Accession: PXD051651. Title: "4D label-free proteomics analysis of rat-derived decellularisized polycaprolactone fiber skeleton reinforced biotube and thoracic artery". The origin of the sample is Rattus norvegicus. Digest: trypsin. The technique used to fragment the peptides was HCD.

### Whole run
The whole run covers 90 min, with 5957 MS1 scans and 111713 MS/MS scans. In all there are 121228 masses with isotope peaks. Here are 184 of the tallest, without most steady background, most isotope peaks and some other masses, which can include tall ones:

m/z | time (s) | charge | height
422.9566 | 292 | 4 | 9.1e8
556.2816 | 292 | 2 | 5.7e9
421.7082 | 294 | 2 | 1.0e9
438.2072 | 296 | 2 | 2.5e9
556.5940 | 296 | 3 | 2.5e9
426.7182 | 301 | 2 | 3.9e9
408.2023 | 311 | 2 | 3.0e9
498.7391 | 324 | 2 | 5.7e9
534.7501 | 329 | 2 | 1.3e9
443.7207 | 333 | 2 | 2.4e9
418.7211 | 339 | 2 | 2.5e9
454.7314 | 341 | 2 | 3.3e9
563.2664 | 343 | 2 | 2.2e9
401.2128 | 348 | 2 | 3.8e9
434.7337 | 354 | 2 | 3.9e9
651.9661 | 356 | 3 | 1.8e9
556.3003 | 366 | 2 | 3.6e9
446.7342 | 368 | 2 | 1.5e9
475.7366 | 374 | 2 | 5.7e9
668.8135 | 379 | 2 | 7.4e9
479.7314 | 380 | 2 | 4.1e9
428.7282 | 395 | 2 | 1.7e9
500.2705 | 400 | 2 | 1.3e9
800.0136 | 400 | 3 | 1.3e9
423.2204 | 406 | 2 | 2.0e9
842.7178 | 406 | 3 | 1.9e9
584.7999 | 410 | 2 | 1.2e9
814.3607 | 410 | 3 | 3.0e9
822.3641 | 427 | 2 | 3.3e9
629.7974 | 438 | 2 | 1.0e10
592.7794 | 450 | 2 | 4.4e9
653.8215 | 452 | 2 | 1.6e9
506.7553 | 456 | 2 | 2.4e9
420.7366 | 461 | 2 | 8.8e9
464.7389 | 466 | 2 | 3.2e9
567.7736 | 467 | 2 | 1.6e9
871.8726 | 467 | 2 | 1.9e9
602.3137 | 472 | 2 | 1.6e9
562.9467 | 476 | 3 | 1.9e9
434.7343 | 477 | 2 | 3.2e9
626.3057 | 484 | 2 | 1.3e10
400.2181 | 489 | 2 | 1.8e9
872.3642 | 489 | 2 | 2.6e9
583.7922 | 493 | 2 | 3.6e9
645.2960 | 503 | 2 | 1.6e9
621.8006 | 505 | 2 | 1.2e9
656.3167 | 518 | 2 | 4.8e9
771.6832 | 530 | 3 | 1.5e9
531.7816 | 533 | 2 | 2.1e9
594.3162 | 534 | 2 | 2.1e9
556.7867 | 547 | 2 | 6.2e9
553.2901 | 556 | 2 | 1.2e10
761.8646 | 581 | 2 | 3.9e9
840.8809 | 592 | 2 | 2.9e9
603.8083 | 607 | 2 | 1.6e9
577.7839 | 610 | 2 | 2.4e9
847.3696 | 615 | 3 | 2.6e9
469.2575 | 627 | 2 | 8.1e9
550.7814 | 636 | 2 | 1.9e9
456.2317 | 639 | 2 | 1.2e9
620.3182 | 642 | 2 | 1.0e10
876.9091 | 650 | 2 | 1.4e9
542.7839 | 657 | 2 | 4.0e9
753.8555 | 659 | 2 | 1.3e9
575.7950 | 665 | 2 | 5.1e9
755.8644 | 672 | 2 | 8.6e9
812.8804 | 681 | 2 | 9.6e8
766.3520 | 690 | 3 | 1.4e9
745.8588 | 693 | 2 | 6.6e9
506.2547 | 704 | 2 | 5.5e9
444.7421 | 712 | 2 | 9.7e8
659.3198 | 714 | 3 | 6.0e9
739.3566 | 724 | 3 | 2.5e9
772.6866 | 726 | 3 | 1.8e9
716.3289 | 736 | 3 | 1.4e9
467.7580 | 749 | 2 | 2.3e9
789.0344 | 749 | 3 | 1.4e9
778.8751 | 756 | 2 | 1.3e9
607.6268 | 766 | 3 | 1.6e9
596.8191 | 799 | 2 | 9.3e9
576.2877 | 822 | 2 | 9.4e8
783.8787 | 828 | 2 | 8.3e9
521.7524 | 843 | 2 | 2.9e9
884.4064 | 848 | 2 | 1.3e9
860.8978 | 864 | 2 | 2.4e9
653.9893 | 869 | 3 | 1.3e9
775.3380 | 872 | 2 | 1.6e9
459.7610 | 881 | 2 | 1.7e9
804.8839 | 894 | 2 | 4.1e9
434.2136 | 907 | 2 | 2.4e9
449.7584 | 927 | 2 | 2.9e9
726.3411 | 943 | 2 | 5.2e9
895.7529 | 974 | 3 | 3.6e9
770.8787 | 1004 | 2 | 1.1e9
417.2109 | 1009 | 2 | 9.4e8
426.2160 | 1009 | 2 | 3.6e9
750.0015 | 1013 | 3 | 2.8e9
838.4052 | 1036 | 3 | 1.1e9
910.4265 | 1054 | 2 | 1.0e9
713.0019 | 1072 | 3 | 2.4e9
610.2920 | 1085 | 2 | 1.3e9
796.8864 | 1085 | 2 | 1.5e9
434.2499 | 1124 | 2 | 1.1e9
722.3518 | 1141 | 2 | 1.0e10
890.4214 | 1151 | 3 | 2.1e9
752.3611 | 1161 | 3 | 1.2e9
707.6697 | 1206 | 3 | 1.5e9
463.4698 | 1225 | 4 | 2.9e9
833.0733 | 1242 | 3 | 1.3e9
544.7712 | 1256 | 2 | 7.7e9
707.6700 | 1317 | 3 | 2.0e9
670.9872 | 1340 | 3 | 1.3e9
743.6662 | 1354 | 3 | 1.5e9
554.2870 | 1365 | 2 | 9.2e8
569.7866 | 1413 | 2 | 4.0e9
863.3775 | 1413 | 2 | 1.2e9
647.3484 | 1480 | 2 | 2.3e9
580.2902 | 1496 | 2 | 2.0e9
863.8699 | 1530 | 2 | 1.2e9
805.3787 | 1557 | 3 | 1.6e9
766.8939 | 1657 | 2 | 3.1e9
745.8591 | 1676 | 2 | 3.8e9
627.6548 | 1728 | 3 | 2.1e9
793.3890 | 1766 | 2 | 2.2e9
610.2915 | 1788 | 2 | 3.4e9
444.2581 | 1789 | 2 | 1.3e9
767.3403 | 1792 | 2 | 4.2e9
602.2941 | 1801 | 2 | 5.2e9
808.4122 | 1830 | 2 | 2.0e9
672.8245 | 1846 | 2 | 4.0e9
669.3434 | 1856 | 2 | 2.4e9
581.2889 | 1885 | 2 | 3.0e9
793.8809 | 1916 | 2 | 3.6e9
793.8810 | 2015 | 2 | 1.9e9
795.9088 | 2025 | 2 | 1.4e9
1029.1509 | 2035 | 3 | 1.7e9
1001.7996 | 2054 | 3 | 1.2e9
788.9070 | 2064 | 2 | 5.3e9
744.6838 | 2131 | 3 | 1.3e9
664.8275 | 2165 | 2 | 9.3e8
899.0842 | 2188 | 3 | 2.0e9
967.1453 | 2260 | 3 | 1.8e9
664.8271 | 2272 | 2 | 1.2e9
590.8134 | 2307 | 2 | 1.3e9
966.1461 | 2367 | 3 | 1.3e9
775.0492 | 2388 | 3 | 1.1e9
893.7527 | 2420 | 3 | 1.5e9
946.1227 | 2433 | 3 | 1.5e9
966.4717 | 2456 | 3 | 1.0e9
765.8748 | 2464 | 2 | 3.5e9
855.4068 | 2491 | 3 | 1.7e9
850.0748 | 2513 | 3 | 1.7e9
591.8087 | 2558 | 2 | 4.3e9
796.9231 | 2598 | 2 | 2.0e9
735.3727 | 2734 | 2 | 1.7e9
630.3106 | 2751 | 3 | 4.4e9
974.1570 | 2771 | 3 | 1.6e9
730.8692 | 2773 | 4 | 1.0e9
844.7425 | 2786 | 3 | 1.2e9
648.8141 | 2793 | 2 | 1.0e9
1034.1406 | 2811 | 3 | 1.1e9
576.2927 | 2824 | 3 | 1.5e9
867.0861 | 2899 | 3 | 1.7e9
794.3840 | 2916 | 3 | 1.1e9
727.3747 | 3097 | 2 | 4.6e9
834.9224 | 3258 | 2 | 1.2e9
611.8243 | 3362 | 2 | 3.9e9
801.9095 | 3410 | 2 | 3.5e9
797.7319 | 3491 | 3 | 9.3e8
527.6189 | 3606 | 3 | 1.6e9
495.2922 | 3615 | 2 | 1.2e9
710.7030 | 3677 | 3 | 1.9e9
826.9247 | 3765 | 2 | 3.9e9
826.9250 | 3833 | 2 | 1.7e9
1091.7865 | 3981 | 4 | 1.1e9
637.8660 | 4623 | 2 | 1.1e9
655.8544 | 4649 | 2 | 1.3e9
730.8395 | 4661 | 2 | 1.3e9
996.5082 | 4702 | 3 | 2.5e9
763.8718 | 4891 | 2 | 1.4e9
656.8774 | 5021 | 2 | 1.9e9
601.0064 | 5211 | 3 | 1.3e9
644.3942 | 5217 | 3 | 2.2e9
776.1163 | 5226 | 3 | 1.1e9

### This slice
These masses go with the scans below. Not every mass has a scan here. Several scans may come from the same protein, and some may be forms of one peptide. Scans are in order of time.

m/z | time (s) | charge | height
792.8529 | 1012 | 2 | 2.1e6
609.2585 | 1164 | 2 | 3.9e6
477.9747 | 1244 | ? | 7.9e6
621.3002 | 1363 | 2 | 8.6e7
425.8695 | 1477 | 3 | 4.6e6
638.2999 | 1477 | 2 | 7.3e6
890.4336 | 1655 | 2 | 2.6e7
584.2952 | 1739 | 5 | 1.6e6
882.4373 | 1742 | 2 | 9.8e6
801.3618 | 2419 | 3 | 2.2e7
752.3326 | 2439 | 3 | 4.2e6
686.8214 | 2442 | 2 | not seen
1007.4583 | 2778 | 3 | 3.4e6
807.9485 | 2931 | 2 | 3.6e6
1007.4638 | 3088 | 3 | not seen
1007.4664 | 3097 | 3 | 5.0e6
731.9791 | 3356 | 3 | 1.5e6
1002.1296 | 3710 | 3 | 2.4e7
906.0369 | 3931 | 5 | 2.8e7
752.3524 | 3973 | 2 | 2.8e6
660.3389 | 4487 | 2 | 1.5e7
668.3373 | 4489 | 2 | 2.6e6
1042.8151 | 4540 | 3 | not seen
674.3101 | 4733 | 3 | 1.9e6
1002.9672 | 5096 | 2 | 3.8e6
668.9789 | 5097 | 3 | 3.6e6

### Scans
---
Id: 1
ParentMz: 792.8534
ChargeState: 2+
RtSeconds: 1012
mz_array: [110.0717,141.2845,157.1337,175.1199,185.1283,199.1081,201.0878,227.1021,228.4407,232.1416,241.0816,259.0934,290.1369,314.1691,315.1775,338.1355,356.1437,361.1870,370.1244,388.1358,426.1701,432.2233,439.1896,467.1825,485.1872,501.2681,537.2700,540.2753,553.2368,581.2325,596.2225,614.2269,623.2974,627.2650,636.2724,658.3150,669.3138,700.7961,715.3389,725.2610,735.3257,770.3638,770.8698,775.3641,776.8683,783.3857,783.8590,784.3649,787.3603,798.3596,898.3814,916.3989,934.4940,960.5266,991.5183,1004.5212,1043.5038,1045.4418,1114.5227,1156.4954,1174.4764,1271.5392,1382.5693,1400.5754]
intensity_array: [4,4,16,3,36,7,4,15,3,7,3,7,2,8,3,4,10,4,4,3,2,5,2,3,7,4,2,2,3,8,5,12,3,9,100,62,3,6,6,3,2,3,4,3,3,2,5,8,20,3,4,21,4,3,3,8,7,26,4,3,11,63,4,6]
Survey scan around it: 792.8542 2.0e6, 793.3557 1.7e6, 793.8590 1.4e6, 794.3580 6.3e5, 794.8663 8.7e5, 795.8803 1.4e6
Top hit: LAEPEEEEPEAEGR
Reliability: 0.99
Protein: Matrix remodeling associated 7 (Mxra7, A0ABK0M2I8)
Marked peaks:
a2	157.1337
y1	175.1199
b2	185.1283
int EP-28	199.1081
int AE	201.0878
int EP	227.1021
y2	232.1416
int EE-18	241.0816
int EE	259.0934
b3	314.1691
int EPE-18	338.1355
int EPE	356.1437
y3	361.1870
int EEE-18	370.1244
int EEE	388.1358
y4	432.2233
int EPEE	485.1872
b5	540.2753
int PEEEE	614.2269
y11-18(2+)	627.2650
y11(2+)	636.2724
y6	658.3150
b6	669.3138
y12(2+)	700.7961
prec-18(2+)	783.8590
prec-18(2+) M+1	784.3649
y7	787.3603
b7	798.3596
y8-18	898.3814
y8	916.3989
y9	1045.4418
y10-18	1156.4954
y10	1174.4764
y11	1271.5392
y12-18	1382.5693
y12	1400.5754

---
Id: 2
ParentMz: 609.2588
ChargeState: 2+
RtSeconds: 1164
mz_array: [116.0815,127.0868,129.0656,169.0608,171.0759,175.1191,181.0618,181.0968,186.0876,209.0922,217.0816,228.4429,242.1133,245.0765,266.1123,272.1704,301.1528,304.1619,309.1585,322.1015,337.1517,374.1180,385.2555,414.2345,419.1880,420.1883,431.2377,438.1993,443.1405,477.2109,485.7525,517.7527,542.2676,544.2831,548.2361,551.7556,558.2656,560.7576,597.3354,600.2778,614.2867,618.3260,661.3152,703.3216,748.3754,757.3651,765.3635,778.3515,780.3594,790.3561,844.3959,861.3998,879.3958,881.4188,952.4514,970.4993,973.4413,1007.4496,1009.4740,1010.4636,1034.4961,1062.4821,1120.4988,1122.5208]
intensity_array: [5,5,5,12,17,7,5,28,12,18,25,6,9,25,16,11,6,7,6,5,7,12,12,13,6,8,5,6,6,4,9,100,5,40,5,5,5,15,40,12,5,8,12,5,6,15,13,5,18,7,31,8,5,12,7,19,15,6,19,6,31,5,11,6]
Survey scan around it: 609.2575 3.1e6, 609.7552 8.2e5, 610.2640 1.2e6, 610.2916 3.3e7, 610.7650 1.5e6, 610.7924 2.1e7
Top hit: DEESC[+57.0215]PDLPR
Reliability: 0.99
Protein: Collagen alpha-1(XIV) chain (Col14a1, A6HRH1)
Marked peaks:
y1	175.1191
a2	217.0816
b2	245.0765
y2	272.1704
b3	374.1180
y3	385.2555
b4-18	443.1405
y5	597.3354
y6	757.3651
y7	844.3959
y8	973.4413

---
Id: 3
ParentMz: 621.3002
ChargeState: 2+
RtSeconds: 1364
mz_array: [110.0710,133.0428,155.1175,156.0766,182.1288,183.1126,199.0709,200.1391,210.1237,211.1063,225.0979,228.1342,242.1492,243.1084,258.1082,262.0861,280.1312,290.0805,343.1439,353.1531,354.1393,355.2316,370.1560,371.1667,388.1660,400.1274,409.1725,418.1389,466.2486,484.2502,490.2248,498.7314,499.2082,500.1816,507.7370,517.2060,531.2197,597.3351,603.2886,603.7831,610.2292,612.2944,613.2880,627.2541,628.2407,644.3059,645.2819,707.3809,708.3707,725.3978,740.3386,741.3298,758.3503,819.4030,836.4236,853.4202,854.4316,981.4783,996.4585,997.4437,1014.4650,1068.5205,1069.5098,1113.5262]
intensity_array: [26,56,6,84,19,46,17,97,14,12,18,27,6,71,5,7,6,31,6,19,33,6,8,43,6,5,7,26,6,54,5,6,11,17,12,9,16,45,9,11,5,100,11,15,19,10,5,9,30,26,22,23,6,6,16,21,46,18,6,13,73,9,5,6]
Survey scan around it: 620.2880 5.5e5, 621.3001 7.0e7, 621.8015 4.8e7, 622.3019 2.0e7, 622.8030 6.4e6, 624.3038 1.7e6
Top hit: QVC[+57.0215]EQLIQSH
Reliability: 0.99
Protein: Collagen alpha-1(XIV) chain (Col14a1, A6HRH1)
Marked peaks:
imm H	110.0710
imm C(cam)	133.0428
y1	156.0766
a2	200.1391
b2-18	210.1237
b2-17	211.1063
y2-18	225.0979
b2	228.1342
int QL	242.1492
y2	243.1084
int EQ	258.1082
int C[+57.0215]E-28	262.0861
int C[+57.0215]E	290.0805
y3-18	353.1531
y3-17	354.1393
int QLI	355.2316
b3-18	370.1560
y3	371.1667
b3	388.1660
int C[+57.0215]EQ-18	400.1274
int C[+57.0215]EQ	418.1389
y4	484.2502
y8-18(2+)	498.7314
b4-17	500.1816
y8(2+)	507.7370
b4	517.2060
int C[+57.0215]EQL	531.2197
y5	597.3351
prec-18(2+)	612.2944
b5-18	627.2541
b5-17	628.2407
y6-18	707.3809
y6-17	708.3707
y6	725.3978
b6-18	740.3386
b6-17	741.3298
b6	758.3503
y7-18	836.4236
b7-18	853.4202
y7	854.4316
b8-18	981.4783
y8-18	996.4585
y8-17	997.4437
y8	1014.4650
b9-18	1068.5205
y9	1113.5262

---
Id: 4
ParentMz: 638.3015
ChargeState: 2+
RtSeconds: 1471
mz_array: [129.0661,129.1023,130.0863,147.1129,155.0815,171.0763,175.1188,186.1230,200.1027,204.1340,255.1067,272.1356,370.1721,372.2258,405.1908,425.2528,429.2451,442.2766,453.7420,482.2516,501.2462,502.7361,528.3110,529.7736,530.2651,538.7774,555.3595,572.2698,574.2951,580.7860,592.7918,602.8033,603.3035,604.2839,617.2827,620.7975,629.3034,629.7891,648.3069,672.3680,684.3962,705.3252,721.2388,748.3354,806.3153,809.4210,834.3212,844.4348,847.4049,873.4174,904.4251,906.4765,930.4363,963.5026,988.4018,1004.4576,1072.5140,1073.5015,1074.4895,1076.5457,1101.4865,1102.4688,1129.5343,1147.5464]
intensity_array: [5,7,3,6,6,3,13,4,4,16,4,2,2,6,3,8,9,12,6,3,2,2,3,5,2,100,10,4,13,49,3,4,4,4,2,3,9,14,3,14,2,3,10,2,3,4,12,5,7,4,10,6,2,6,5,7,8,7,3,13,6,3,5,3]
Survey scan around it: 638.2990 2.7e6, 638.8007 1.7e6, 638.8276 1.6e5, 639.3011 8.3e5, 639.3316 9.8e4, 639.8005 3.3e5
Top hit: DRC[+57.0215]C[+57.0215]ELPGLR
Reliability: 0.99
Protein: Collagen alpha-1(XIV) chain (Col14a1, A6HRH1)
Marked peaks:
y1	175.1188
b2-17	255.1067
b2	272.1356
y4-17	425.2528
y4	442.2766
y8(2+)	502.7361
y5	555.3595
y9-17(2+)	572.2698
y9(2+)	580.7860
prec-17(2+)	629.7891
y6	684.3962
b5	721.2388
b6	834.3212
y7	844.4348
b8	988.4018
y8	1004.4576
b9	1101.4865

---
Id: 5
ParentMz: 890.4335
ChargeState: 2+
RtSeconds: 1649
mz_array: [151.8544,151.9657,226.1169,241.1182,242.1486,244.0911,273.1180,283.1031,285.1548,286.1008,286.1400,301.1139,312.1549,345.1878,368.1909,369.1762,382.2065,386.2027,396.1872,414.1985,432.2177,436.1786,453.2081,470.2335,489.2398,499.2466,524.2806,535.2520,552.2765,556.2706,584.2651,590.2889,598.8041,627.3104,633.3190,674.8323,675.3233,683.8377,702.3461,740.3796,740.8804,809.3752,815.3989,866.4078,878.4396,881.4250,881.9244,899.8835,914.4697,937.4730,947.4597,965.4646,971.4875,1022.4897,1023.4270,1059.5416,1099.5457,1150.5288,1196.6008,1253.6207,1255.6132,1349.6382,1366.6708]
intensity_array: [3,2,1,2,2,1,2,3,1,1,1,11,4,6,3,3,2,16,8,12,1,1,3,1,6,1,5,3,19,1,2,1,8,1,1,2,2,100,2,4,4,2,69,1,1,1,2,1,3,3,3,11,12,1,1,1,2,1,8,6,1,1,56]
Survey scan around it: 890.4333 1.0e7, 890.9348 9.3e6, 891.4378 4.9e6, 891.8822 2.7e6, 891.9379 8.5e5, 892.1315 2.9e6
Top hit: GDAGLP[+15.9949]GPQGVP[+15.9949]GGVGSP[+15.9949]GR
Reliability: 0.75
Protein: Collagen alpha-1(XIV) chain (Col14a1, A6HRH1), if the peptide is right
Marked peaks:
int PQ	226.1169
int AGL	242.1486
b3	244.0911
a4	273.1180
b4-18	283.1031
int QGV	285.1548
b4	301.1139
y3	345.1878
int PQGV	382.2065
a5	386.2027
b5-18	396.1872
b5	414.1985
y4	432.2177
int P[+15.9949]GPQG	453.2081
y5	489.2398
int P[+15.9949]GPQGV	552.2765
a7	556.2706
b7	584.2651
y13-17(2+)	590.2889
y13(2+)	598.8041
y14(2+)	627.3104
y15-18(2+)	674.8323
y15-17(2+)	675.3233
y15(2+)	683.8377
y8	702.3461
y16(2+)	740.3796
y16(2+) M+1	740.8804
b9	809.3752
y9	815.3989
b10	866.4078
prec-18(2+)	881.4250
prec-17(2+)	881.9244
y10	914.4697
a11	937.4730
b11-18	947.4597
b11	965.4646
y11	971.4875
y12	1099.5457
y13	1196.6008
y14	1253.6207
y15-17	1349.6382
y15	1366.6708

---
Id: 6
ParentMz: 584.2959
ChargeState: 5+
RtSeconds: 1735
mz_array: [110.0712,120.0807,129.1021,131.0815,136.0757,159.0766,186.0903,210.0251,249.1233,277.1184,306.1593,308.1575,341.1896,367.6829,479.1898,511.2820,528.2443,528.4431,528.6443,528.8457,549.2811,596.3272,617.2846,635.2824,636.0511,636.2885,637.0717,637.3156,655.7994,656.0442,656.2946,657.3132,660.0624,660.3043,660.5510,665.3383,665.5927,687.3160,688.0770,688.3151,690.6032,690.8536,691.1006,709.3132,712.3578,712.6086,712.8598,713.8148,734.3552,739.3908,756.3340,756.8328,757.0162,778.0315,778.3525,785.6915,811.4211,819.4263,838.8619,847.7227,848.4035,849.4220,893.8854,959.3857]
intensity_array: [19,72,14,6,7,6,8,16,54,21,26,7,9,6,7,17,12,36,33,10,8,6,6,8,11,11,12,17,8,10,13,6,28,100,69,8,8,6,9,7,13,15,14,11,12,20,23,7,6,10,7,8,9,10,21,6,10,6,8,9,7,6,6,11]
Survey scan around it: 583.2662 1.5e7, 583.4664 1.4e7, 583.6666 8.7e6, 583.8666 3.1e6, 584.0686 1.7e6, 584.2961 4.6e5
Top hit: ASTIGHYDINAHAC[+57.0215]VTGKPISQGGIHGR
Reliability: 0.55
Protein: Glutamate dehydrogenase 1, mitochondrial (Glud1, P10860), if the peptide is right
Marked peaks:
imm H	110.0712
a2	131.0815
imm Y	136.0757
b2	159.0766
y10(3+)	341.1896
y10(2+)	511.2820
b10-17(2+)	528.2443
b6-18	549.2811
y6	596.3272
b14(2+)	756.3340
b14(2+) M+1	756.8328
y8	811.4211
y16(2+)	819.4263

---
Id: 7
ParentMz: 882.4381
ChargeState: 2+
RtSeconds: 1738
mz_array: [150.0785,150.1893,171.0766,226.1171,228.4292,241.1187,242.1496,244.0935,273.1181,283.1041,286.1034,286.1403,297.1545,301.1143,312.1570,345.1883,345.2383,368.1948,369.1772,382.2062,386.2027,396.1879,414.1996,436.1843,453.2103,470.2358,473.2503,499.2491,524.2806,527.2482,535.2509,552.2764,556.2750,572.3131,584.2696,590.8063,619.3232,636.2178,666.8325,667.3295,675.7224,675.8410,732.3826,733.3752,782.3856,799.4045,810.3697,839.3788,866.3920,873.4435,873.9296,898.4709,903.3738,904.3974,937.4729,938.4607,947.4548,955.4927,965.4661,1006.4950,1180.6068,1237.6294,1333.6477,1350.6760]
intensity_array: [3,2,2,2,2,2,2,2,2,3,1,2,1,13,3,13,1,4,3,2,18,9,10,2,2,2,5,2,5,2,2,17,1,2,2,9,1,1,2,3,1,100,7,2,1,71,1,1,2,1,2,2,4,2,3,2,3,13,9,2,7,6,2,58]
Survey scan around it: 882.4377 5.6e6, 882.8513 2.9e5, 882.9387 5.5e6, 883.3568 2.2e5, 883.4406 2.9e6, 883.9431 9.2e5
Top hit: GDAGLP[+15.9949]GPQGVP[+15.9949]GGVGSPGR
Reliability: 0.60
Close rivals: GDAGLP[+15.9949]GPQGVPGGVGSP[+15.9949]GR (0.15)
Localization is not certain.
Protein: Collagen alpha-1(XIV) chain (Col14a1, A6HRH1), if the peptide is right
Marked peaks (top candidate):
int P[+15.9949]G	171.0766
int PQ	226.1171
int AGL	242.1496
b3	244.0935
a4	273.1181
b4-18	283.1041
b4	301.1143
int PQGV	382.2062
a5	386.2027
b5-18	396.1879
b5	414.1996
int P[+15.9949]GPQG	453.2103
y5	473.2503
a6	499.2491
b6	527.2482
int P[+15.9949]GPQGV	552.2764
a7	556.2750
y6	572.3131
b7	584.2696
y13(2+)	590.8063
y14(2+)	619.3232
y15-18(2+)	666.8325
y15-17(2+)	667.3295
y15(2+)	675.8410
y16(2+)	732.3826
y9-17	782.3856
y9	799.4045
b10	866.3920
prec-18(2+)	873.4435
prec-17(2+)	873.9296
y10	898.4709
y11-18	937.4729
y11-17	938.4607
b11-18	947.4548
y11	955.4927
b11	965.4661
y13	1180.6068
y14	1237.6294
y15-17	1333.6477
y15	1350.6760

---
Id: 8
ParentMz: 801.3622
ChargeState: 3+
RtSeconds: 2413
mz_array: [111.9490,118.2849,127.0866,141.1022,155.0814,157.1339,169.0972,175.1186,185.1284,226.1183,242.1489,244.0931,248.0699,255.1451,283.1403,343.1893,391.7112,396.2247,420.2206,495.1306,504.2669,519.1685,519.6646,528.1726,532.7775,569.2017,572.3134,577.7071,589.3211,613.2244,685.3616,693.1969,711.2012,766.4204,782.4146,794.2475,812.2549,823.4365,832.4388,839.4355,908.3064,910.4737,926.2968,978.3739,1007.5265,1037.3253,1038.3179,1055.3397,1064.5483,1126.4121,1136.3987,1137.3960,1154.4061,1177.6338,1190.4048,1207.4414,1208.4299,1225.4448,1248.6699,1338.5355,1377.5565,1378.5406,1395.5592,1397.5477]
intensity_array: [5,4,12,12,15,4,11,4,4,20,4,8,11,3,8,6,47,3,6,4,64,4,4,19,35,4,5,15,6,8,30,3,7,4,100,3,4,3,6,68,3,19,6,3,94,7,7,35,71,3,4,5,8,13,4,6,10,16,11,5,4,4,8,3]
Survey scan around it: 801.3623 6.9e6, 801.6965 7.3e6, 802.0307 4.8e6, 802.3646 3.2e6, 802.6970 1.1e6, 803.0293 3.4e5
Top hit: SC[+57.0215]SC[+57.0215]SETNEVALGPAGPP[+15.9949]GGP[+15.9949]GLR
Reliability: 0.75
Protein: Collagen alpha-1(XIV) chain (Col14a1, A6HRH1), if the peptide is right
Marked peaks:
int GP-28	127.0866
int PA-28	141.1022
int GP	155.0814
int AL-28	157.1339
int PA	169.0972
y1	175.1186
int AL	185.1284
int GPA	226.1183
int ALG	242.1489
int NE	244.0931
b2	248.0699
int GPAG	283.1403
y8(2+)	391.7112
y9(2+)	420.2206
b4	495.1306
y11(2+)	504.2669
y12(2+)	532.7775
y6	572.3134
y13(2+)	589.3211
y7	685.3616
b6-18	693.1969
b6	711.2012
y8	782.4146
b7-18	794.2475
b7	812.2549
y9	839.4355
y10	910.4737
b8	926.2968
y11	1007.5265
b9-18	1037.3253
b9-17	1038.3179
b9	1055.3397
y12	1064.5483
a10	1126.4121
b10-18	1136.3987
b10-18 M+1	1137.3960
b10	1154.4061
y13	1177.6338
b11-18	1207.4414
b11	1225.4448
y14	1248.6699
b12	1338.5355
b13	1395.5592

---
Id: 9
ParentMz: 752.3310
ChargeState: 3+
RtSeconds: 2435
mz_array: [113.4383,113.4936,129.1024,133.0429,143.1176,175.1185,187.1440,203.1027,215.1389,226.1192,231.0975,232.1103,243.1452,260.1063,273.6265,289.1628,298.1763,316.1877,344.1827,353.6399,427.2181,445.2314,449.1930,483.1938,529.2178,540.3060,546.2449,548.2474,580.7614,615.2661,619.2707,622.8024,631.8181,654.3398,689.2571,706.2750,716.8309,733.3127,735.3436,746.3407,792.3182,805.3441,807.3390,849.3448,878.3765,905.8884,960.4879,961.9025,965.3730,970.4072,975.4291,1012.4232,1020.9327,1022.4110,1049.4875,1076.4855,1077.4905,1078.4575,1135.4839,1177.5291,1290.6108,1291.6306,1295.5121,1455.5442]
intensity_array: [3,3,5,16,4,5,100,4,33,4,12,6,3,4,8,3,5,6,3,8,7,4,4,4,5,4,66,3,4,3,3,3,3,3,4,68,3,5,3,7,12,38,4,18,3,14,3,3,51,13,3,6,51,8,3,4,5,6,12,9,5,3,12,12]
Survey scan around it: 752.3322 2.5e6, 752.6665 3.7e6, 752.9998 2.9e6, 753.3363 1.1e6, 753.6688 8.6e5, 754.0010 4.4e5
Top hit: TLTELNKC[+57.0215]C[+57.0215]GLC[+57.0215]VC[+57.0215]PC[+57.0215]NR
Reliability: 0.99
Protein: Synaptosomal-associated protein 23 (Snap23, O70377)
Marked peaks:
imm C(cam)	133.0429
y1	175.1185
a2	187.1440
int TE-28	203.1027
b2	215.1389
int TE	231.0975
int C[+57.0215]V-28	232.1103
int NK	243.1452
int C[+57.0215]V	260.1063
y4(2+)	273.6265
y2	289.1628
b3-18	298.1763
b3	316.1877
int LTE	344.1827
y5(2+)	353.6399
b4-18	427.2181
b4	445.2314
y3	449.1930
y7(2+)	483.1938
y4-17	529.2178
b5-18	540.3060
y4	546.2449
b10-17(2+)	580.7614
b6-18	654.3398
y5-17	689.2571
y5	706.2750
b12-18(2+)	716.8309
prec-18(3+)	746.3407
y12(2+)	792.3182
y6	805.3441
y13(2+)	849.3448
y14(2+)	905.8884
b8	960.4879
y15-17(2+)	961.9025
y7	965.3730
y15(2+)	970.4072
y16-17(2+)	1012.4232
y16(2+)	1020.9327
y8	1078.4575
y9	1135.4839
b10	1177.5291
b11	1290.6108
y10	1295.5121
y11	1455.5442

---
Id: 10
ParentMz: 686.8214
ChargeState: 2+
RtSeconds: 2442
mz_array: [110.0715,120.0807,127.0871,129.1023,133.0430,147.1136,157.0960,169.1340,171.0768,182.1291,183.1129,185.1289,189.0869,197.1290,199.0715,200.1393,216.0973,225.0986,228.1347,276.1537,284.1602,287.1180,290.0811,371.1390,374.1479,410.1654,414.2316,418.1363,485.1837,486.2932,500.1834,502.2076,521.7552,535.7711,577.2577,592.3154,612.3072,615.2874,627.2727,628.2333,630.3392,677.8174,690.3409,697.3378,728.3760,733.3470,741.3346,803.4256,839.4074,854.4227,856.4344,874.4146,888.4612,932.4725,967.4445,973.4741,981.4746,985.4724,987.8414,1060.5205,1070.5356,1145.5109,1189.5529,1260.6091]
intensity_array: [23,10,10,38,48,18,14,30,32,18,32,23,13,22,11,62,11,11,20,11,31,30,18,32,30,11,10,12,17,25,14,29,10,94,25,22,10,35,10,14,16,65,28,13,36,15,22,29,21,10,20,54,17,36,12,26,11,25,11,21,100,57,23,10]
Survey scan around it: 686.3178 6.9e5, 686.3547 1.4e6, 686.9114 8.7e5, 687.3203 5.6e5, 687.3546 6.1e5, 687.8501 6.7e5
Relative to scan 3, this peptide measures about 131.04 Da heavier. The peaks in common include scan 3's b2. Moved by the same mass: that scan's y1 to 287.1180 (y2 here), y2 to 374.1479 (y3 here), y3 to 502.2076 (y4 here), y4 to 615.2874 (y5 here), y5 to 728.3760 (y6 here).
Top hit: QVC[+57.0215]EQLIQSHM
Reliability: 0.99
Protein: Collagen alpha-1(XIV) chain (Col14a1, A6HRH1)
Marked peaks:
imm H	110.0715
imm C(cam)	133.0430
a2	200.1393
b2	228.1347
y2	287.1180
b3-17	371.1390
y3	374.1479
int C[+57.0215]EQ	418.1363
y4-17	485.1837
b4-17	500.1834
y4	502.2076
y5	615.2874
b5-17	628.2333
prec-18(2+)	677.8174
y6	728.3760
b6-17	741.3346
y7-17	839.4074
y7	856.4344
b8-18	981.4746
y8	985.4724
y9	1145.5109

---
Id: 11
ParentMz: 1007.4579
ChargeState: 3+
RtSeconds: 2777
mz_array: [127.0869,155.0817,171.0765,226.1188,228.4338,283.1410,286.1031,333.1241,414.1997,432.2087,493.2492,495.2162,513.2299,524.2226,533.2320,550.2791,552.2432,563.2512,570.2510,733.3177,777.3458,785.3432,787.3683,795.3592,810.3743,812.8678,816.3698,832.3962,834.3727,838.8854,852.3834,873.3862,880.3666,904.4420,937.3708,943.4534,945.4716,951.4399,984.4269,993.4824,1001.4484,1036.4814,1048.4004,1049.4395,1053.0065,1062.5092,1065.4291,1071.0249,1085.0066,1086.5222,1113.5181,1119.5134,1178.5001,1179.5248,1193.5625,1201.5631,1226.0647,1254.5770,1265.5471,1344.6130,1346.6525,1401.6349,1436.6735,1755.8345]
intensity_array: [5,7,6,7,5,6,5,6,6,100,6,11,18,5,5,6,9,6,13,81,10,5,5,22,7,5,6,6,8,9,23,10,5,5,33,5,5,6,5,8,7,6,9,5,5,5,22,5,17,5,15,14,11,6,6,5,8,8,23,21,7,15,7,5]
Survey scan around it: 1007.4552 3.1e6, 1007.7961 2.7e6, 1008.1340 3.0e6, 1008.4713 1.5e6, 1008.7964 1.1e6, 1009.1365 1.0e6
Top hit: GETGPAGPQGPP[+15.9949]GPQGPSGLSIQGM[+15.9949]P[+15.9949]GMP[+15.9949]GDK
Reliability: 0.70
Protein: Collagen alpha-1(XIV) chain (Col14a1, A6HRH1), if the peptide is right
Marked peaks:
int GP-28	127.0869
int GP	155.0817
int P[+15.9949]G	171.0765
int PQ	226.1188
int GPQ	283.1410
int P[+15.9949]GD	286.1031
int QGM[+15.9949]	333.1241
y4-18	414.1997
y4	432.2087
b6-18	495.2162
b6	513.2299
y10-18(2+)	524.2226
b7-18	552.2432
y5	563.2512
b7	570.2510
y7	733.3177
b9-18	777.3458
b9	795.3592
y16(2+)	810.3743
b10-18	834.3727
y17(2+)	838.8854
b10	852.3834
y8	880.3666
y9	937.3708
y19(2+)	951.4399
prec-18(3+)	1001.4484
y21(2+)	1036.4814
y10-17	1048.4004
y22-64(2+)	1053.0065
y10	1065.4291
y22(2+)	1085.0066
y23(2+)	1113.5181
b13	1119.5134
y11	1178.5001
y25(2+)	1226.0647
y26(2+)	1254.5770
y12	1265.5471
b15	1344.6130
b16	1401.6349
b20	1755.8345

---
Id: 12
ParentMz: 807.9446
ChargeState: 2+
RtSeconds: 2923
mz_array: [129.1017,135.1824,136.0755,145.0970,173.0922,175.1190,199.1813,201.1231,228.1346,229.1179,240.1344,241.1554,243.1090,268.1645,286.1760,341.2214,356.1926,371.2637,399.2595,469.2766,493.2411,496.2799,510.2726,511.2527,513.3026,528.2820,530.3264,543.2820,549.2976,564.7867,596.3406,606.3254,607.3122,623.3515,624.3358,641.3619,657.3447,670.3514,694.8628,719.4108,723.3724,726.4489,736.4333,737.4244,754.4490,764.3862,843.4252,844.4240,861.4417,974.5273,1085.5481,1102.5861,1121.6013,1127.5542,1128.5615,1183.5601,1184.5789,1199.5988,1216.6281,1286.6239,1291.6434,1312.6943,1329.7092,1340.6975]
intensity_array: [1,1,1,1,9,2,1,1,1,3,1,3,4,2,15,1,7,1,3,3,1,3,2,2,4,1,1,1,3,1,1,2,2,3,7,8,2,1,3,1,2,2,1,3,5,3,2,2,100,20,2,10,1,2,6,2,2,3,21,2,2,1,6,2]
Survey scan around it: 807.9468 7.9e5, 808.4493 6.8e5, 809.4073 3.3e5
Top hit: TAILNQIPSQSSSIR
Reliability: 0.99
Protein: Collagen alpha-1(XIV) chain (Col14a1, A6HRH1)
Marked peaks:
a2	145.0970
b2	173.0922
y1	175.1190
int SI	201.1231
int LN	228.1346
int NQ	243.1090
b3-18	268.1645
b3	286.1760
int LNQ	356.1926
a4	371.2637
b4	399.2595
int ILNQ	469.2766
b5-17	496.2799
b5	513.3026
y10-17(2+)	543.2820
y5	549.2976
b6-18	623.3515
b6-17	624.3358
b6	641.3619
a7	726.4489
b7-18	736.4333
b7-17	737.4244
b7	754.4490
y7	764.3862
y8-18	843.4252
y8	861.4417
y9	974.5273
y10-17	1085.5481
y10	1102.5861
y11-17	1199.5988
y11	1216.6281
y12-17	1312.6943
y12	1329.7092

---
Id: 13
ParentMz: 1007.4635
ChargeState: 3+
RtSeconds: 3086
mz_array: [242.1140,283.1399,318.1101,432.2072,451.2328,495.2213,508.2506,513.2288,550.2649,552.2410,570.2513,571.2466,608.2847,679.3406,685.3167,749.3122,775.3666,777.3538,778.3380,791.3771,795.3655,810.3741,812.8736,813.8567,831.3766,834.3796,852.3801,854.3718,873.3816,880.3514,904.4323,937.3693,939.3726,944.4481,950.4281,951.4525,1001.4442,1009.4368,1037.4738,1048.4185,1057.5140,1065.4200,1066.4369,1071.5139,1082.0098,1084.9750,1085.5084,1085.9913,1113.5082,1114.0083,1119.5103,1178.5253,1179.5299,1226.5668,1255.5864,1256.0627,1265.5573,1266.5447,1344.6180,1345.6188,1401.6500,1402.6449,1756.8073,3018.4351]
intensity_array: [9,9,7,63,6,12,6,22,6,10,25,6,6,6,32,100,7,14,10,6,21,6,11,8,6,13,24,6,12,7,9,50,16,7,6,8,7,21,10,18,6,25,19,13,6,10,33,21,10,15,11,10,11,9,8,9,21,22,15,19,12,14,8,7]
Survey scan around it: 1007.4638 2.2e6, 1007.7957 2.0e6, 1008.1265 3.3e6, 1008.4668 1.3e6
Top hit: GETGPAGPQGPP[+15.9949]GPQGPSGLSIQGMP[+15.9949]GM[+15.9949]P[+15.9949]GDK
Reliability: 0.35
Protein: Collagen alpha-1(XIV) chain (Col14a1, A6HRH1), if the peptide is right
Marked peaks:
int GPS	242.1140
int GPQ	283.1399
int P[+15.9949]GM[+15.9949]	318.1101
y4	432.2072
int PAGPQ	451.2328
b6-18	495.2213
int PAGPQG	508.2506
b6	513.2288
int PQGPP[+15.9949]G	550.2649
b7-18	552.2410
b7	570.2513
y7-64	685.3167
y7	749.3122
b9-18	777.3538
b9-17	778.3380
b9	795.3655
y16(2+)	810.3741
b10-18	834.3796
b10	852.3801
y9-64	873.3816
y8	880.3514
y9	937.3693
y19(2+)	951.4525
prec-18(3+)	1001.4442
y10-17	1048.4185
y10	1065.4200
y23(2+)	1113.5082
y23(2+) M+1	1114.0083
b13	1119.5103
y11	1178.5253
y11 M+1	1179.5299
y12	1265.5573
b15	1344.6180
b15 M+1	1345.6188
b16	1401.6500
b16 M+1	1402.6449

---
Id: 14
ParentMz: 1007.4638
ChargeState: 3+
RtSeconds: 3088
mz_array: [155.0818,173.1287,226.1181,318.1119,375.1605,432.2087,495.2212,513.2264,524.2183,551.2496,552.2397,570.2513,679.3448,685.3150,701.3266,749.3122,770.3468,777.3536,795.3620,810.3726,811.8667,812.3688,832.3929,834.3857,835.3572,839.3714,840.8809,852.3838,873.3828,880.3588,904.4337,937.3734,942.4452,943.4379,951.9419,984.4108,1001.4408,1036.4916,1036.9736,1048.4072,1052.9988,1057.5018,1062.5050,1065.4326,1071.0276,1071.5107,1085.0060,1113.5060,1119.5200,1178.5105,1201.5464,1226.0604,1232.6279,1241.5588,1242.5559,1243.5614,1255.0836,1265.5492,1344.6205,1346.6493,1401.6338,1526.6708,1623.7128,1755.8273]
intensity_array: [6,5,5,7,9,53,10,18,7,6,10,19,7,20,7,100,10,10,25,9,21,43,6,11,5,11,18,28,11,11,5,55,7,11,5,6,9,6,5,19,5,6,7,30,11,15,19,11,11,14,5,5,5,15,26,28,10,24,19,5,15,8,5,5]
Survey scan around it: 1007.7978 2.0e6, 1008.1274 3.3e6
Top hit: GETGPAGPQGPP[+15.9949]GPQGPSGLSIQGMP[+15.9949]GM[+15.9949]P[+15.9949]GDK
Reliability: 0.70
Protein: Collagen alpha-1(XIV) chain (Col14a1, A6HRH1), if the peptide is right
Marked peaks:
int GP	155.0818
int PQ	226.1181
int P[+15.9949]GM[+15.9949]	318.1119
y7(2+)	375.1605
y4	432.2087
b6-18	495.2212
b6	513.2264
y10-18(2+)	524.2183
b7-18	552.2397
b7	570.2513
y7-64	685.3150
y7	749.3122
b9-18	777.3536
b9	795.3620
y16(2+)	810.3726
b10-17	835.3572
b10	852.3838
y8	880.3588
y9	937.3734
y19-18(2+)	942.4452
y10-64	1001.4408
y10-17	1048.4072
y22-64(2+)	1052.9988
y10	1065.4326
y22(2+)	1085.0060
y23(2+)	1113.5060
b13	1119.5200
y11	1178.5105
y12-64	1201.5464
y25(2+)	1226.0604
y12	1265.5492
b15	1344.6205
b16	1401.6338
b20	1755.8273

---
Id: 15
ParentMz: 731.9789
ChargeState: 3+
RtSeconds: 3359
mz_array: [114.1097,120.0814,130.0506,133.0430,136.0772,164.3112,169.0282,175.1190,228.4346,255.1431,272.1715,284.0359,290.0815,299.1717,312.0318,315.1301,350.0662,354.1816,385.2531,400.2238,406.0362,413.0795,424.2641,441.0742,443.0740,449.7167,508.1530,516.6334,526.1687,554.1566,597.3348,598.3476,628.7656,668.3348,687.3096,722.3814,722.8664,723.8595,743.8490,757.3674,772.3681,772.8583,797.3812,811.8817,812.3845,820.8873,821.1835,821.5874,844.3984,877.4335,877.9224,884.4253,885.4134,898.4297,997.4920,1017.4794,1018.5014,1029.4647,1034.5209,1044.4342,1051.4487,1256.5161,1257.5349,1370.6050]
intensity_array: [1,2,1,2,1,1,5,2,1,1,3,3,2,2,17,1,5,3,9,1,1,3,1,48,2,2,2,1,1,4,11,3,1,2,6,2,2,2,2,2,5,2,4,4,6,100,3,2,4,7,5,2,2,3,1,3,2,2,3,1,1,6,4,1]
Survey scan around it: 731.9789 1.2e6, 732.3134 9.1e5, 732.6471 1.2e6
Relative to scan 2, the neutral mass is about 976.41 Da heavier. Recurring here: that scan's y1, y2, y3, y5, y6 and y7.
Top hit: C[+47.9847]C[+57.0215]ELPGLRDEESC[+57.0215]PDLPR
Reliability: 0.90
Protein: Collagen alpha-1(XIV) chain (Col14a1, A6HRH1)
Marked peaks:
imm C(cam)	133.0430
y1	175.1190
y2-17	255.1431
y2	272.1715
a2	284.0359
int C[+57.0215]E	290.0815
y5(2+)	299.1717
b2	312.0318
y3	385.2531
a3	413.0795
int PGLR	424.2641
b3	441.0742
b4	554.1566
y5	597.3348
int PGLRDE	668.3348
y11(2+)	687.3096
y12(2+)	743.8490
y6	757.3674
y13(2+)	772.3681
y14-18(2+)	811.8817
y14-18(2+) M+1	812.3845
y14(2+)	820.8873
y7	844.3984
y15(2+)	877.4335

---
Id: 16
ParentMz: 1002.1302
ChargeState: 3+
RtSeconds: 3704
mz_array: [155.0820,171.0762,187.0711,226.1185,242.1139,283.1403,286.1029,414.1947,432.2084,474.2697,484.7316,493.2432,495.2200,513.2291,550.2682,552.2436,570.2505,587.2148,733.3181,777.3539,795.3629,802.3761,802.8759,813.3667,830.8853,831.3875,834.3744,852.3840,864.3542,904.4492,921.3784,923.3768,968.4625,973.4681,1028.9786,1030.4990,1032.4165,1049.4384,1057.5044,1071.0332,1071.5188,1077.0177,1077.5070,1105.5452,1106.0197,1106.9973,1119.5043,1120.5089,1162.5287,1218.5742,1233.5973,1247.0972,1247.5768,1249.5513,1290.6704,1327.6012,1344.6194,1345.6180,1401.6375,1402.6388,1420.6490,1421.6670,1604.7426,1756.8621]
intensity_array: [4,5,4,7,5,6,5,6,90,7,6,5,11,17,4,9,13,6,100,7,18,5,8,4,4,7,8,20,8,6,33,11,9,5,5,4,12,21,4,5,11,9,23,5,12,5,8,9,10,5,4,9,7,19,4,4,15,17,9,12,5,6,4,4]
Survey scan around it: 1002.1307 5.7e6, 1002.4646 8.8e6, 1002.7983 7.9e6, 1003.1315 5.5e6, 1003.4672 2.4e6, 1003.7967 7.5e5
Top hit: GETGPAGPQGPP[+15.9949]GPQGPSGLSIQGMP[+15.9949]GMP[+15.9949]GDK
Reliability: 0.30
Protein: Collagen alpha-1(XIV) chain (Col14a1, A6HRH1), if the peptide is right
Marked peaks:
int GP	155.0820
int P[+15.9949]G	171.0762
b2	187.0711
int PQ	226.1185
int GPS	242.1139
int GPQ	283.1403
int P[+15.9949]GD	286.1029
y4-18	414.1947
y4	432.2084
int PQGPP[+15.9949]	493.2432
b6-18	495.2200
b6	513.2291
b7-18	552.2436
b7	570.2505
int P[+15.9949]GMP[+15.9949]GD	587.2148
y7	733.3181
b9-18	777.3539
b9	795.3629
y16(2+)	802.3761
y16(2+) M+1	802.8759
y17(2+)	830.8853
y17(2+) M+1	831.3875
b10-18	834.3744
b10	852.3840
y8	864.3542
y9	921.3784
y10-17	1032.4165
y10	1049.4384
b13	1119.5043
b13 M+1	1120.5089
y11	1162.5287
y12	1249.5513
b15-17	1327.6012
b15	1344.6194
y13-17	1345.6180
b16	1401.6375
y14-17	1402.6388

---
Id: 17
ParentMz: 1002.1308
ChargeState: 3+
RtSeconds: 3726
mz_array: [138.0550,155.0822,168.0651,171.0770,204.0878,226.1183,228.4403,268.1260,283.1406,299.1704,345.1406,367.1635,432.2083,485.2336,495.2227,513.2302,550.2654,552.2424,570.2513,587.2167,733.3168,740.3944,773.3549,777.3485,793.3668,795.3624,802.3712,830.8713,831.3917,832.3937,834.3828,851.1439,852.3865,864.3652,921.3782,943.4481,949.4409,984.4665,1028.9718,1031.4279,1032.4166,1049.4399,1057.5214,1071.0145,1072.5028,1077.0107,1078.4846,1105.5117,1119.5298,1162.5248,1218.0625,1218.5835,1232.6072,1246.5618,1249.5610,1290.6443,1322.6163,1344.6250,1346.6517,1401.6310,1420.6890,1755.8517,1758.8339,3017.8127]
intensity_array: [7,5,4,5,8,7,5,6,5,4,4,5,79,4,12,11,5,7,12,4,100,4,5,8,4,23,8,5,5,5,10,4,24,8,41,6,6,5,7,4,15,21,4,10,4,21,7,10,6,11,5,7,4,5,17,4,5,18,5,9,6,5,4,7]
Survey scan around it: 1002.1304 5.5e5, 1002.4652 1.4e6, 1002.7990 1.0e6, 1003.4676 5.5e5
Top hit: GETGPAGPQGPP[+15.9949]GPQGPSGLSIQGMP[+15.9949]GMP[+15.9949]GDK
Reliability: 0.60
Close rivals: GETGPAGPQGPP[+15.9949]GPQGPSGLSIQGMPGM[+15.9949]P[+15.9949]GDK (0.10)
Localization is not certain.
Protein: Collagen alpha-1(XIV) chain (Col14a1, A6HRH1), if the peptide is right
Marked peaks (top candidate):
int GP	155.0822
int P[+15.9949]G	171.0770
int PQ	226.1183
int GPQ	283.1406
int IQG	299.1704
b4	345.1406
y7(2+)	367.1635
y4	432.2083
a6	485.2336
b6-18	495.2227
b6	513.2302
int PQGPP[+15.9949]G	550.2654
b7-18	552.2424
b7	570.2513
int P[+15.9949]GMP[+15.9949]GD	587.2167
y7	733.3168
b9-18	777.3485
y16-18(2+)	793.3668
b9	795.3624
y16(2+)	802.3712
y17(2+)	830.8713
b10-18	834.3828
b10	852.3865
y8	864.3652
y9	921.3782
y19(2+)	943.4481
b11	949.4409
y10-18	1031.4279
y10-17	1032.4166
y10	1049.4399
y22(2+)	1077.0107
y23(2+)	1105.5117
y11	1162.5248
y25(2+)	1218.0625
y26(2+)	1246.5618
y12	1249.5610
b15	1344.6250
b16	1401.6310
b20	1755.8517

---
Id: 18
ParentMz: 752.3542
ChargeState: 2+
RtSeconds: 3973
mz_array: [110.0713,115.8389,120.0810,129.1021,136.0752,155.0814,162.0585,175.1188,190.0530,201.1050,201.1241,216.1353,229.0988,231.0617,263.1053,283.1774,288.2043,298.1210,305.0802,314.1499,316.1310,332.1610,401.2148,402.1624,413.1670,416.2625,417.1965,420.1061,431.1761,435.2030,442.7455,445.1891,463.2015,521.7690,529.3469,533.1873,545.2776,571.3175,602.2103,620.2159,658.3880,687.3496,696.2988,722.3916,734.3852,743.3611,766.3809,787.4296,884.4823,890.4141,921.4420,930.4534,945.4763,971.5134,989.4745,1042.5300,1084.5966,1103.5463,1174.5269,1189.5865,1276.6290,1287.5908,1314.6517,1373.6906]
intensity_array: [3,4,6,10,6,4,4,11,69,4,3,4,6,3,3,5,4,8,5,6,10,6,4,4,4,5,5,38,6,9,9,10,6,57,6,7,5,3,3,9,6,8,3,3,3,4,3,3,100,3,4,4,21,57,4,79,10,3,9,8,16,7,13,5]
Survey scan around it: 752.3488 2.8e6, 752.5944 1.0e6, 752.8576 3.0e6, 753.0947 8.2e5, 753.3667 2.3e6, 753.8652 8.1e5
Top hit: [+42.0106]-M[+15.9949]DDLSPEEIQLR
Reliability: 0.99
Protein: Synaptosomal-associated protein 23 (Snap23, O70377)
Marked peaks:
a1	162.0585
y1	175.1188
b1	190.0530
int LS	201.1241
int DD	231.0617
y2	288.2043
b2	305.0802
y3	416.2625
b3	420.1061
int DDLS	431.1761
y7(2+)	442.7455
y4	529.3469
b4	533.1873
b5-18	602.2103
y5	658.3880
y6	787.4296
y7	884.4823
y8	971.5134
y9	1084.5966
y11	1314.6517
Probably mixed in: MPSFPPNYGLPER, charge 2, m/z 752.87; its peaks: b2 229.0988, b3 316.1310, y3 401.2148, b4 463.2015, y5 571.3175, y6 734.3852, y8 945.4763, y9 1042.5300, y11 1276.6290, y12 1373.6906

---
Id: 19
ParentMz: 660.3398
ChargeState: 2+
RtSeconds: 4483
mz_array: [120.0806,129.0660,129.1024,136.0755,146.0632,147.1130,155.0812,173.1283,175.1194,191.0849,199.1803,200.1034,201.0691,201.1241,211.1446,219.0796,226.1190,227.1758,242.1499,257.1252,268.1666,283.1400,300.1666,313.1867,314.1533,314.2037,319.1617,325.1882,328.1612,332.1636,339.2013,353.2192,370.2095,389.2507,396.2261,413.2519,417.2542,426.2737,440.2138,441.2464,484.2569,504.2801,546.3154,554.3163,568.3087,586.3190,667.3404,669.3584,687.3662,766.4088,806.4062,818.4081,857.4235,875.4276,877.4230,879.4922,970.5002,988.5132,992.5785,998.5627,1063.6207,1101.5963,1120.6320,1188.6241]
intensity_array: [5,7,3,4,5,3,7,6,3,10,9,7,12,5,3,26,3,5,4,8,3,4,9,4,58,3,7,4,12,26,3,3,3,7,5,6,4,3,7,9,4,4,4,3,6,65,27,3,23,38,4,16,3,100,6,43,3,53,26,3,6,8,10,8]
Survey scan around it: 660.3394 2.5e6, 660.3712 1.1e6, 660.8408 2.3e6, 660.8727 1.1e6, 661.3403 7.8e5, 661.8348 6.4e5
Top hit: MSILGMTPGLGDK
Reliability: 0.99
Protein: Glutamate dehydrogenase 1, mitochondrial (Glud1, P10860)
Marked peaks:
y1-18	129.1024
y1	147.1130
int PG	155.0812
int SI-28	173.1283
a2	191.0849
int IL-28	199.1803
b2-18	201.0691
int SI	201.1241
b2	219.0796
int IL	227.1758
int PGL	268.1666
b3-18	314.1533
y3	319.1617
int PGLG	325.1882
b3	332.1636
int PGLGD	440.2138
b5-18	484.2569
y6-18	568.3087
y6	586.3190
y7-18	669.3584
y7	687.3662
y8	818.4081
y9-18	857.4235
y9	875.4276
y10-18	970.5002
y10	988.5132
y11	1101.5963
y12	1188.6241

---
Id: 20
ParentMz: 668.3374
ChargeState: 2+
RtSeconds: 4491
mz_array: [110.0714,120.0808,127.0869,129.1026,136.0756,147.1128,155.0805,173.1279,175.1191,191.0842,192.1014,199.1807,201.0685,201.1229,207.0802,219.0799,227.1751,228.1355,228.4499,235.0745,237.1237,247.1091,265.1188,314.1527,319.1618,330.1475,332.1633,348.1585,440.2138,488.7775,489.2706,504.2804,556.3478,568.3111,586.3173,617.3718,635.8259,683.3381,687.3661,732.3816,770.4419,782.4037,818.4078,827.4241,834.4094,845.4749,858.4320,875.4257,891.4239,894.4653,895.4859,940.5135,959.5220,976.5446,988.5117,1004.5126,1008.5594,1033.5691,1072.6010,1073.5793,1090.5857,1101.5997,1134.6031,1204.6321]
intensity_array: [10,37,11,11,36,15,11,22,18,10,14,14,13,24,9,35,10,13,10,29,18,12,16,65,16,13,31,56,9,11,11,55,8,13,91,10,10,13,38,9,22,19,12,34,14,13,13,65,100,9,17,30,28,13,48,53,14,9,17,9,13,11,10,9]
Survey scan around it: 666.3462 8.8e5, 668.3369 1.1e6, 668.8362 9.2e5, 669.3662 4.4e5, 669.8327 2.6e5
Against scan 19, this peptide measures about 16.00 Da heavier. The peaks in common include scan 19's b2, b3, y1, y3, y6 and y7. Shifted by that mass: scan 19's y8 to 834.4094, y9 to 891.4239, y10 to 1004.5126, y12 to 1204.6321.
Top hit: MSILGM[+15.9949]TPGLGDK
Reliability: 0.70
Close rivals: M[+15.9949]SILGMTPGLGDK (0.25)
Localization is not certain.
Protein: Glutamate dehydrogenase 1, mitochondrial (Glud1, P10860)
Marked peaks (top candidate):
y1-18	129.1026
y1	147.1128
a2	191.0842
b2-18	201.0685
b2	219.0799
int GLG	228.1355
b3-18	314.1527
y3	319.1618
b3	332.1633
int PGLGD	440.2138
y5	489.2706
y6-18	568.3111
y6	586.3173
y7	687.3661
y9-64	827.4241
y8	834.4094
y9	891.4239
y10-64	940.5135
y10	1004.5126
y12	1204.6321

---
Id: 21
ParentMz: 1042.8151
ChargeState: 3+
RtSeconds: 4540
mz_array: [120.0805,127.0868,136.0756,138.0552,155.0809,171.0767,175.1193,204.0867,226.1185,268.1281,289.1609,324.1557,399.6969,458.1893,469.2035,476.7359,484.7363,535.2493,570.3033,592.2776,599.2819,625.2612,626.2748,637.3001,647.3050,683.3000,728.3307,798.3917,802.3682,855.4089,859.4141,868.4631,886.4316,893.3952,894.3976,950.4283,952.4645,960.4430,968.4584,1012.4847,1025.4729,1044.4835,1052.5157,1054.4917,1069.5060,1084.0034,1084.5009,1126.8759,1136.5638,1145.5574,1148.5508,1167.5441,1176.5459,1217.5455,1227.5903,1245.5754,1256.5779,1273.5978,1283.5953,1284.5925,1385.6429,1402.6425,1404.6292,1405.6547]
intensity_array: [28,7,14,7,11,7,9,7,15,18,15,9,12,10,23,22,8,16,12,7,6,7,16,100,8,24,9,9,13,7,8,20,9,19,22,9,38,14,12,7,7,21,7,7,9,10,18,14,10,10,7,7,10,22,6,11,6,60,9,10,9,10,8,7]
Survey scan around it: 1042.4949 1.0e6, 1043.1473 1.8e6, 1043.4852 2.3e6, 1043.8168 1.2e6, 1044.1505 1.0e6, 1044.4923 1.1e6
Top hit: AGDPGAPAPPEPPEPC[+57.0215]ALEPPSVGPC[+57.0215]QFER
Reliability: 0.90
Protein: Matrix remodeling associated 7 (Mxra7, A0ABK0M2I8)
Marked peaks:
imm F	120.0805
y1	175.1193
y3(2+)	226.1185
int PPE	324.1557
b6	469.2035
b8	637.3001
int PPEPPE	647.3050
y7	893.3952
b11	960.4430
y19(2+)	1084.0034
y19(2+) M+1	1084.5009
y10	1176.5459
y22(2+)	1245.5754
y11-17	1256.5779
y11	1273.5978
b14	1283.5953
b14 M+1	1284.5925
y12	1402.6425

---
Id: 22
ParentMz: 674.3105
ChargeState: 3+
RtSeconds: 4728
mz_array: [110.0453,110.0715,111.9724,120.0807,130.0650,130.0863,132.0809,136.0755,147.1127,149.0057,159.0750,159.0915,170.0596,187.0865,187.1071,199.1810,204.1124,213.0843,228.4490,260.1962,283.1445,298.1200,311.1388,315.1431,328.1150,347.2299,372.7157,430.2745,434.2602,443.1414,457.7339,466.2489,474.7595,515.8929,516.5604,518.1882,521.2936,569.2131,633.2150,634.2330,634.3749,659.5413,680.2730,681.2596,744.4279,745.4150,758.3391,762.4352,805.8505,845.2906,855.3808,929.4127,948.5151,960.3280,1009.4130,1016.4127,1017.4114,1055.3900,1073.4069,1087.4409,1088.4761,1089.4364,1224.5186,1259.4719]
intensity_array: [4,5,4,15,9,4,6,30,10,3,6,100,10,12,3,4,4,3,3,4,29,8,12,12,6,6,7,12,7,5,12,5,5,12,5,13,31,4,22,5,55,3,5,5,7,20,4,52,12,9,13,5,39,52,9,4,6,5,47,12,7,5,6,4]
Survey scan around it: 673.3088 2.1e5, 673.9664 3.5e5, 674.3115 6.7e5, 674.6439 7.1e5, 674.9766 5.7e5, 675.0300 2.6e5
Top hit: DPTGM[+15.9949]DPDDIWQLSSSLK
Reliability: 0.99
Protein: Signal peptidase complex subunit 2 (Spcs2, D3ZD11)
Marked peaks:
y1-17	130.0863
y1	147.1127
int TG	159.0750
imm W	159.0915
b2	213.0843
y2	260.1962
int WQ	315.1431
int DPD	328.1150
y3	347.2299
y7-18(2+)	372.7157
y4	434.2602
int DPDD	443.1414
y8-17(2+)	466.2489
y8(2+)	474.7595
b5	518.1882
y5	521.2936
b6	633.2150
y6	634.3749
y7-18	744.4279
y7-17	745.4150
y7	762.4352
b8	845.2906
y8	948.5151
b9	960.3280
b10-64	1009.4130
b10-18	1055.3900
b10	1073.4069
b11	1259.4719

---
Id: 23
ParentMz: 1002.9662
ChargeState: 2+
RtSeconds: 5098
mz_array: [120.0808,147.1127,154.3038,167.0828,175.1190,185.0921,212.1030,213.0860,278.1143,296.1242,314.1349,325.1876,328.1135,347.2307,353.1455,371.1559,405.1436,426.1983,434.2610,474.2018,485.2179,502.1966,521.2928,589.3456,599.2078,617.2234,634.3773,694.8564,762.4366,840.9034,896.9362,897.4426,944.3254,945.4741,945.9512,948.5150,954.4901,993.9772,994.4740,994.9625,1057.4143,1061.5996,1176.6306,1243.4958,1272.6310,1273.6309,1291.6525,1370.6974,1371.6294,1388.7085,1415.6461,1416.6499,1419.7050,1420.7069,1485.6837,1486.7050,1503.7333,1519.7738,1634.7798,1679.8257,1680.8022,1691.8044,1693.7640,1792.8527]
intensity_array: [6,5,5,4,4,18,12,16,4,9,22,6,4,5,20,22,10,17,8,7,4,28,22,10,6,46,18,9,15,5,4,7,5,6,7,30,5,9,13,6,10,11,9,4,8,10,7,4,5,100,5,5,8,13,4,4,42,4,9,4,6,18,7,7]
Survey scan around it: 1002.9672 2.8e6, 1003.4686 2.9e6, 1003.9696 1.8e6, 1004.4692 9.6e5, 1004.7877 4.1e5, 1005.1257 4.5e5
Compared with scan 22, this peptide measures about 15.99 Da lighter. The peaks in common include that scan's b2, y1, y3, y4, y5, y6, y7 and y8. Shifted by that mass: that scan's b5 to 502.1966, b6 to 617.2234, b9 to 944.3254, b10 to 1057.4143, b11 to 1243.4958.
Top hit: DPTGMDPDDIWQLSSSLK
Reliability: 0.99
Protein: Signal peptidase complex subunit 2 (Spcs2, D3ZD11)
Marked peaks:
y1	147.1127
a2	185.0921
b2	213.0860
b3-18	296.1242
b3	314.1349
int DPD	328.1135
y3	347.2307
b4-18	353.1455
b4	371.1559
int TGMD	405.1436
y4	434.2610
a5	474.2018
b5	502.1966
y5	521.2928
b6-18	599.2078
b6	617.2234
y6	634.3773
y12(2+)	694.8564
y7	762.4366
b9	944.3254
y8	948.5150
b10	1057.4143
y9	1061.5996
y10	1176.6306
b11	1243.4958
y11	1291.6525
y12-18	1370.6974
y12	1388.7085
y13-17	1486.7050
y13	1503.7333
y14	1634.7798
y15	1691.8044
y16	1792.8527

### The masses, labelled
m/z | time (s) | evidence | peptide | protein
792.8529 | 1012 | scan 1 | LAEPEEEEPEAEGR | Mxra7
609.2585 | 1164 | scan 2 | DEESC[+57.0215]PDLPR | Col14a1
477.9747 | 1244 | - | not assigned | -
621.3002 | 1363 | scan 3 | QVC[+57.0215]EQLIQSH | Col14a1
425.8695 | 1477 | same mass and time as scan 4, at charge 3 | DRC[+57.0215]C[+57.0215]ELPGLR | Col14a1
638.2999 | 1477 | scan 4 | DRC[+57.0215]C[+57.0215]ELPGLR | Col14a1
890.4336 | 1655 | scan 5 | GDAGLP[+15.9949]GPQGVP[+15.9949]GGVGSP[+15.9949]GR (uncertain) | Col14a1, if the peptide is right
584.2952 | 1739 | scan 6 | ASTIGHYDINAHAC[+57.0215]VTGKPISQGGIHGR (uncertain) | Glud1, if the peptide is right
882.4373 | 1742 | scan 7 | GDAGLP[+15.9949]GPQGVP[+15.9949]GGVGSPGR (uncertain) | Col14a1, if the peptide is right
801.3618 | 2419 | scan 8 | SC[+57.0215]SC[+57.0215]SETNEVALGPAGPP[+15.9949]GGP[+15.9949]GLR (uncertain) | Col14a1, if the peptide is right
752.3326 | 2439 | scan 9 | TLTELNKC[+57.0215]C[+57.0215]GLC[+57.0215]VC[+57.0215]PC[+57.0215]NR | Snap23
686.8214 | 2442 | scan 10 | QVC[+57.0215]EQLIQSHM | Col14a1
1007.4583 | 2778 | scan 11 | GETGPAGPQGPP[+15.9949]GPQGPSGLSIQGM[+15.9949]P[+15.9949]GMP[+15.9949]GDK (uncertain) | Col14a1, if the peptide is right
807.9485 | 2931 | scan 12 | TAILNQIPSQSSSIR | Col14a1
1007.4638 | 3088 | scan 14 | GETGPAGPQGPP[+15.9949]GPQGPSGLSIQGMP[+15.9949]GM[+15.9949]P[+15.9949]GDK (uncertain) | Col14a1, if the peptide is right
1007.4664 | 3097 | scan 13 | GETGPAGPQGPP[+15.9949]GPQGPSGLSIQGMP[+15.9949]GM[+15.9949]P[+15.9949]GDK (only a guess) | Col14a1, if the peptide is right
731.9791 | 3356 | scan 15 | C[+47.9847]C[+57.0215]ELPGLRDEESC[+57.0215]PDLPR | Col14a1
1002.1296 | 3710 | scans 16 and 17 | GETGPAGPQGPP[+15.9949]GPQGPSGLSIQGMP[+15.9949]GMP[+15.9949]GDK (uncertain) | Col14a1, if the peptide is right
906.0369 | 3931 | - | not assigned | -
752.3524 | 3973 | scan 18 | [+42.0106]-M[+15.9949]DDLSPEEIQLR | Snap23
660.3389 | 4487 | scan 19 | MSILGMTPGLGDK | Glud1
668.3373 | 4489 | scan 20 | MSILGM[+15.9949]TPGLGDK (site uncertain) | Glud1
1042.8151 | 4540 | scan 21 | AGDPGAPAPPEPPEPC[+57.0215]ALEPPSVGPC[+57.0215]QFER | Mxra7
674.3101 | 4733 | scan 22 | DPTGM[+15.9949]DPDDIWQLSSSLK | Spcs2
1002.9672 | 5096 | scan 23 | DPTGMDPDDIWQLSSSLK | Spcs2
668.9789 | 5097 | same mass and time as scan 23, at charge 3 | DPTGMDPDDIWQLSSSLK | Spcs2

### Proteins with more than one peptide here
- Scans 1 and 21: 2 peptides of Matrix remodeling associated 7 (Mxra7, A0ABK0M2I8). These scans cover residues 41-84 of its 219 residues.
- Scans 2, 3, 4, 10, 12 and 15: 6 peptides of Collagen alpha-1(XIV) chain (Col14a1, A6HRH1). These scans cover residues 1428-1447, 1620-1630 and 1634-1648 of its 1794 residues. Scans 5, 7, 8, 11, 13, 14, 16 and 17 may belong here too.
- Scans 9 and 18: 2 peptides of Synaptosomal-associated protein 23 (Snap23, O70377). These scans cover residues 1-12 and 72-89 of its 210 residues.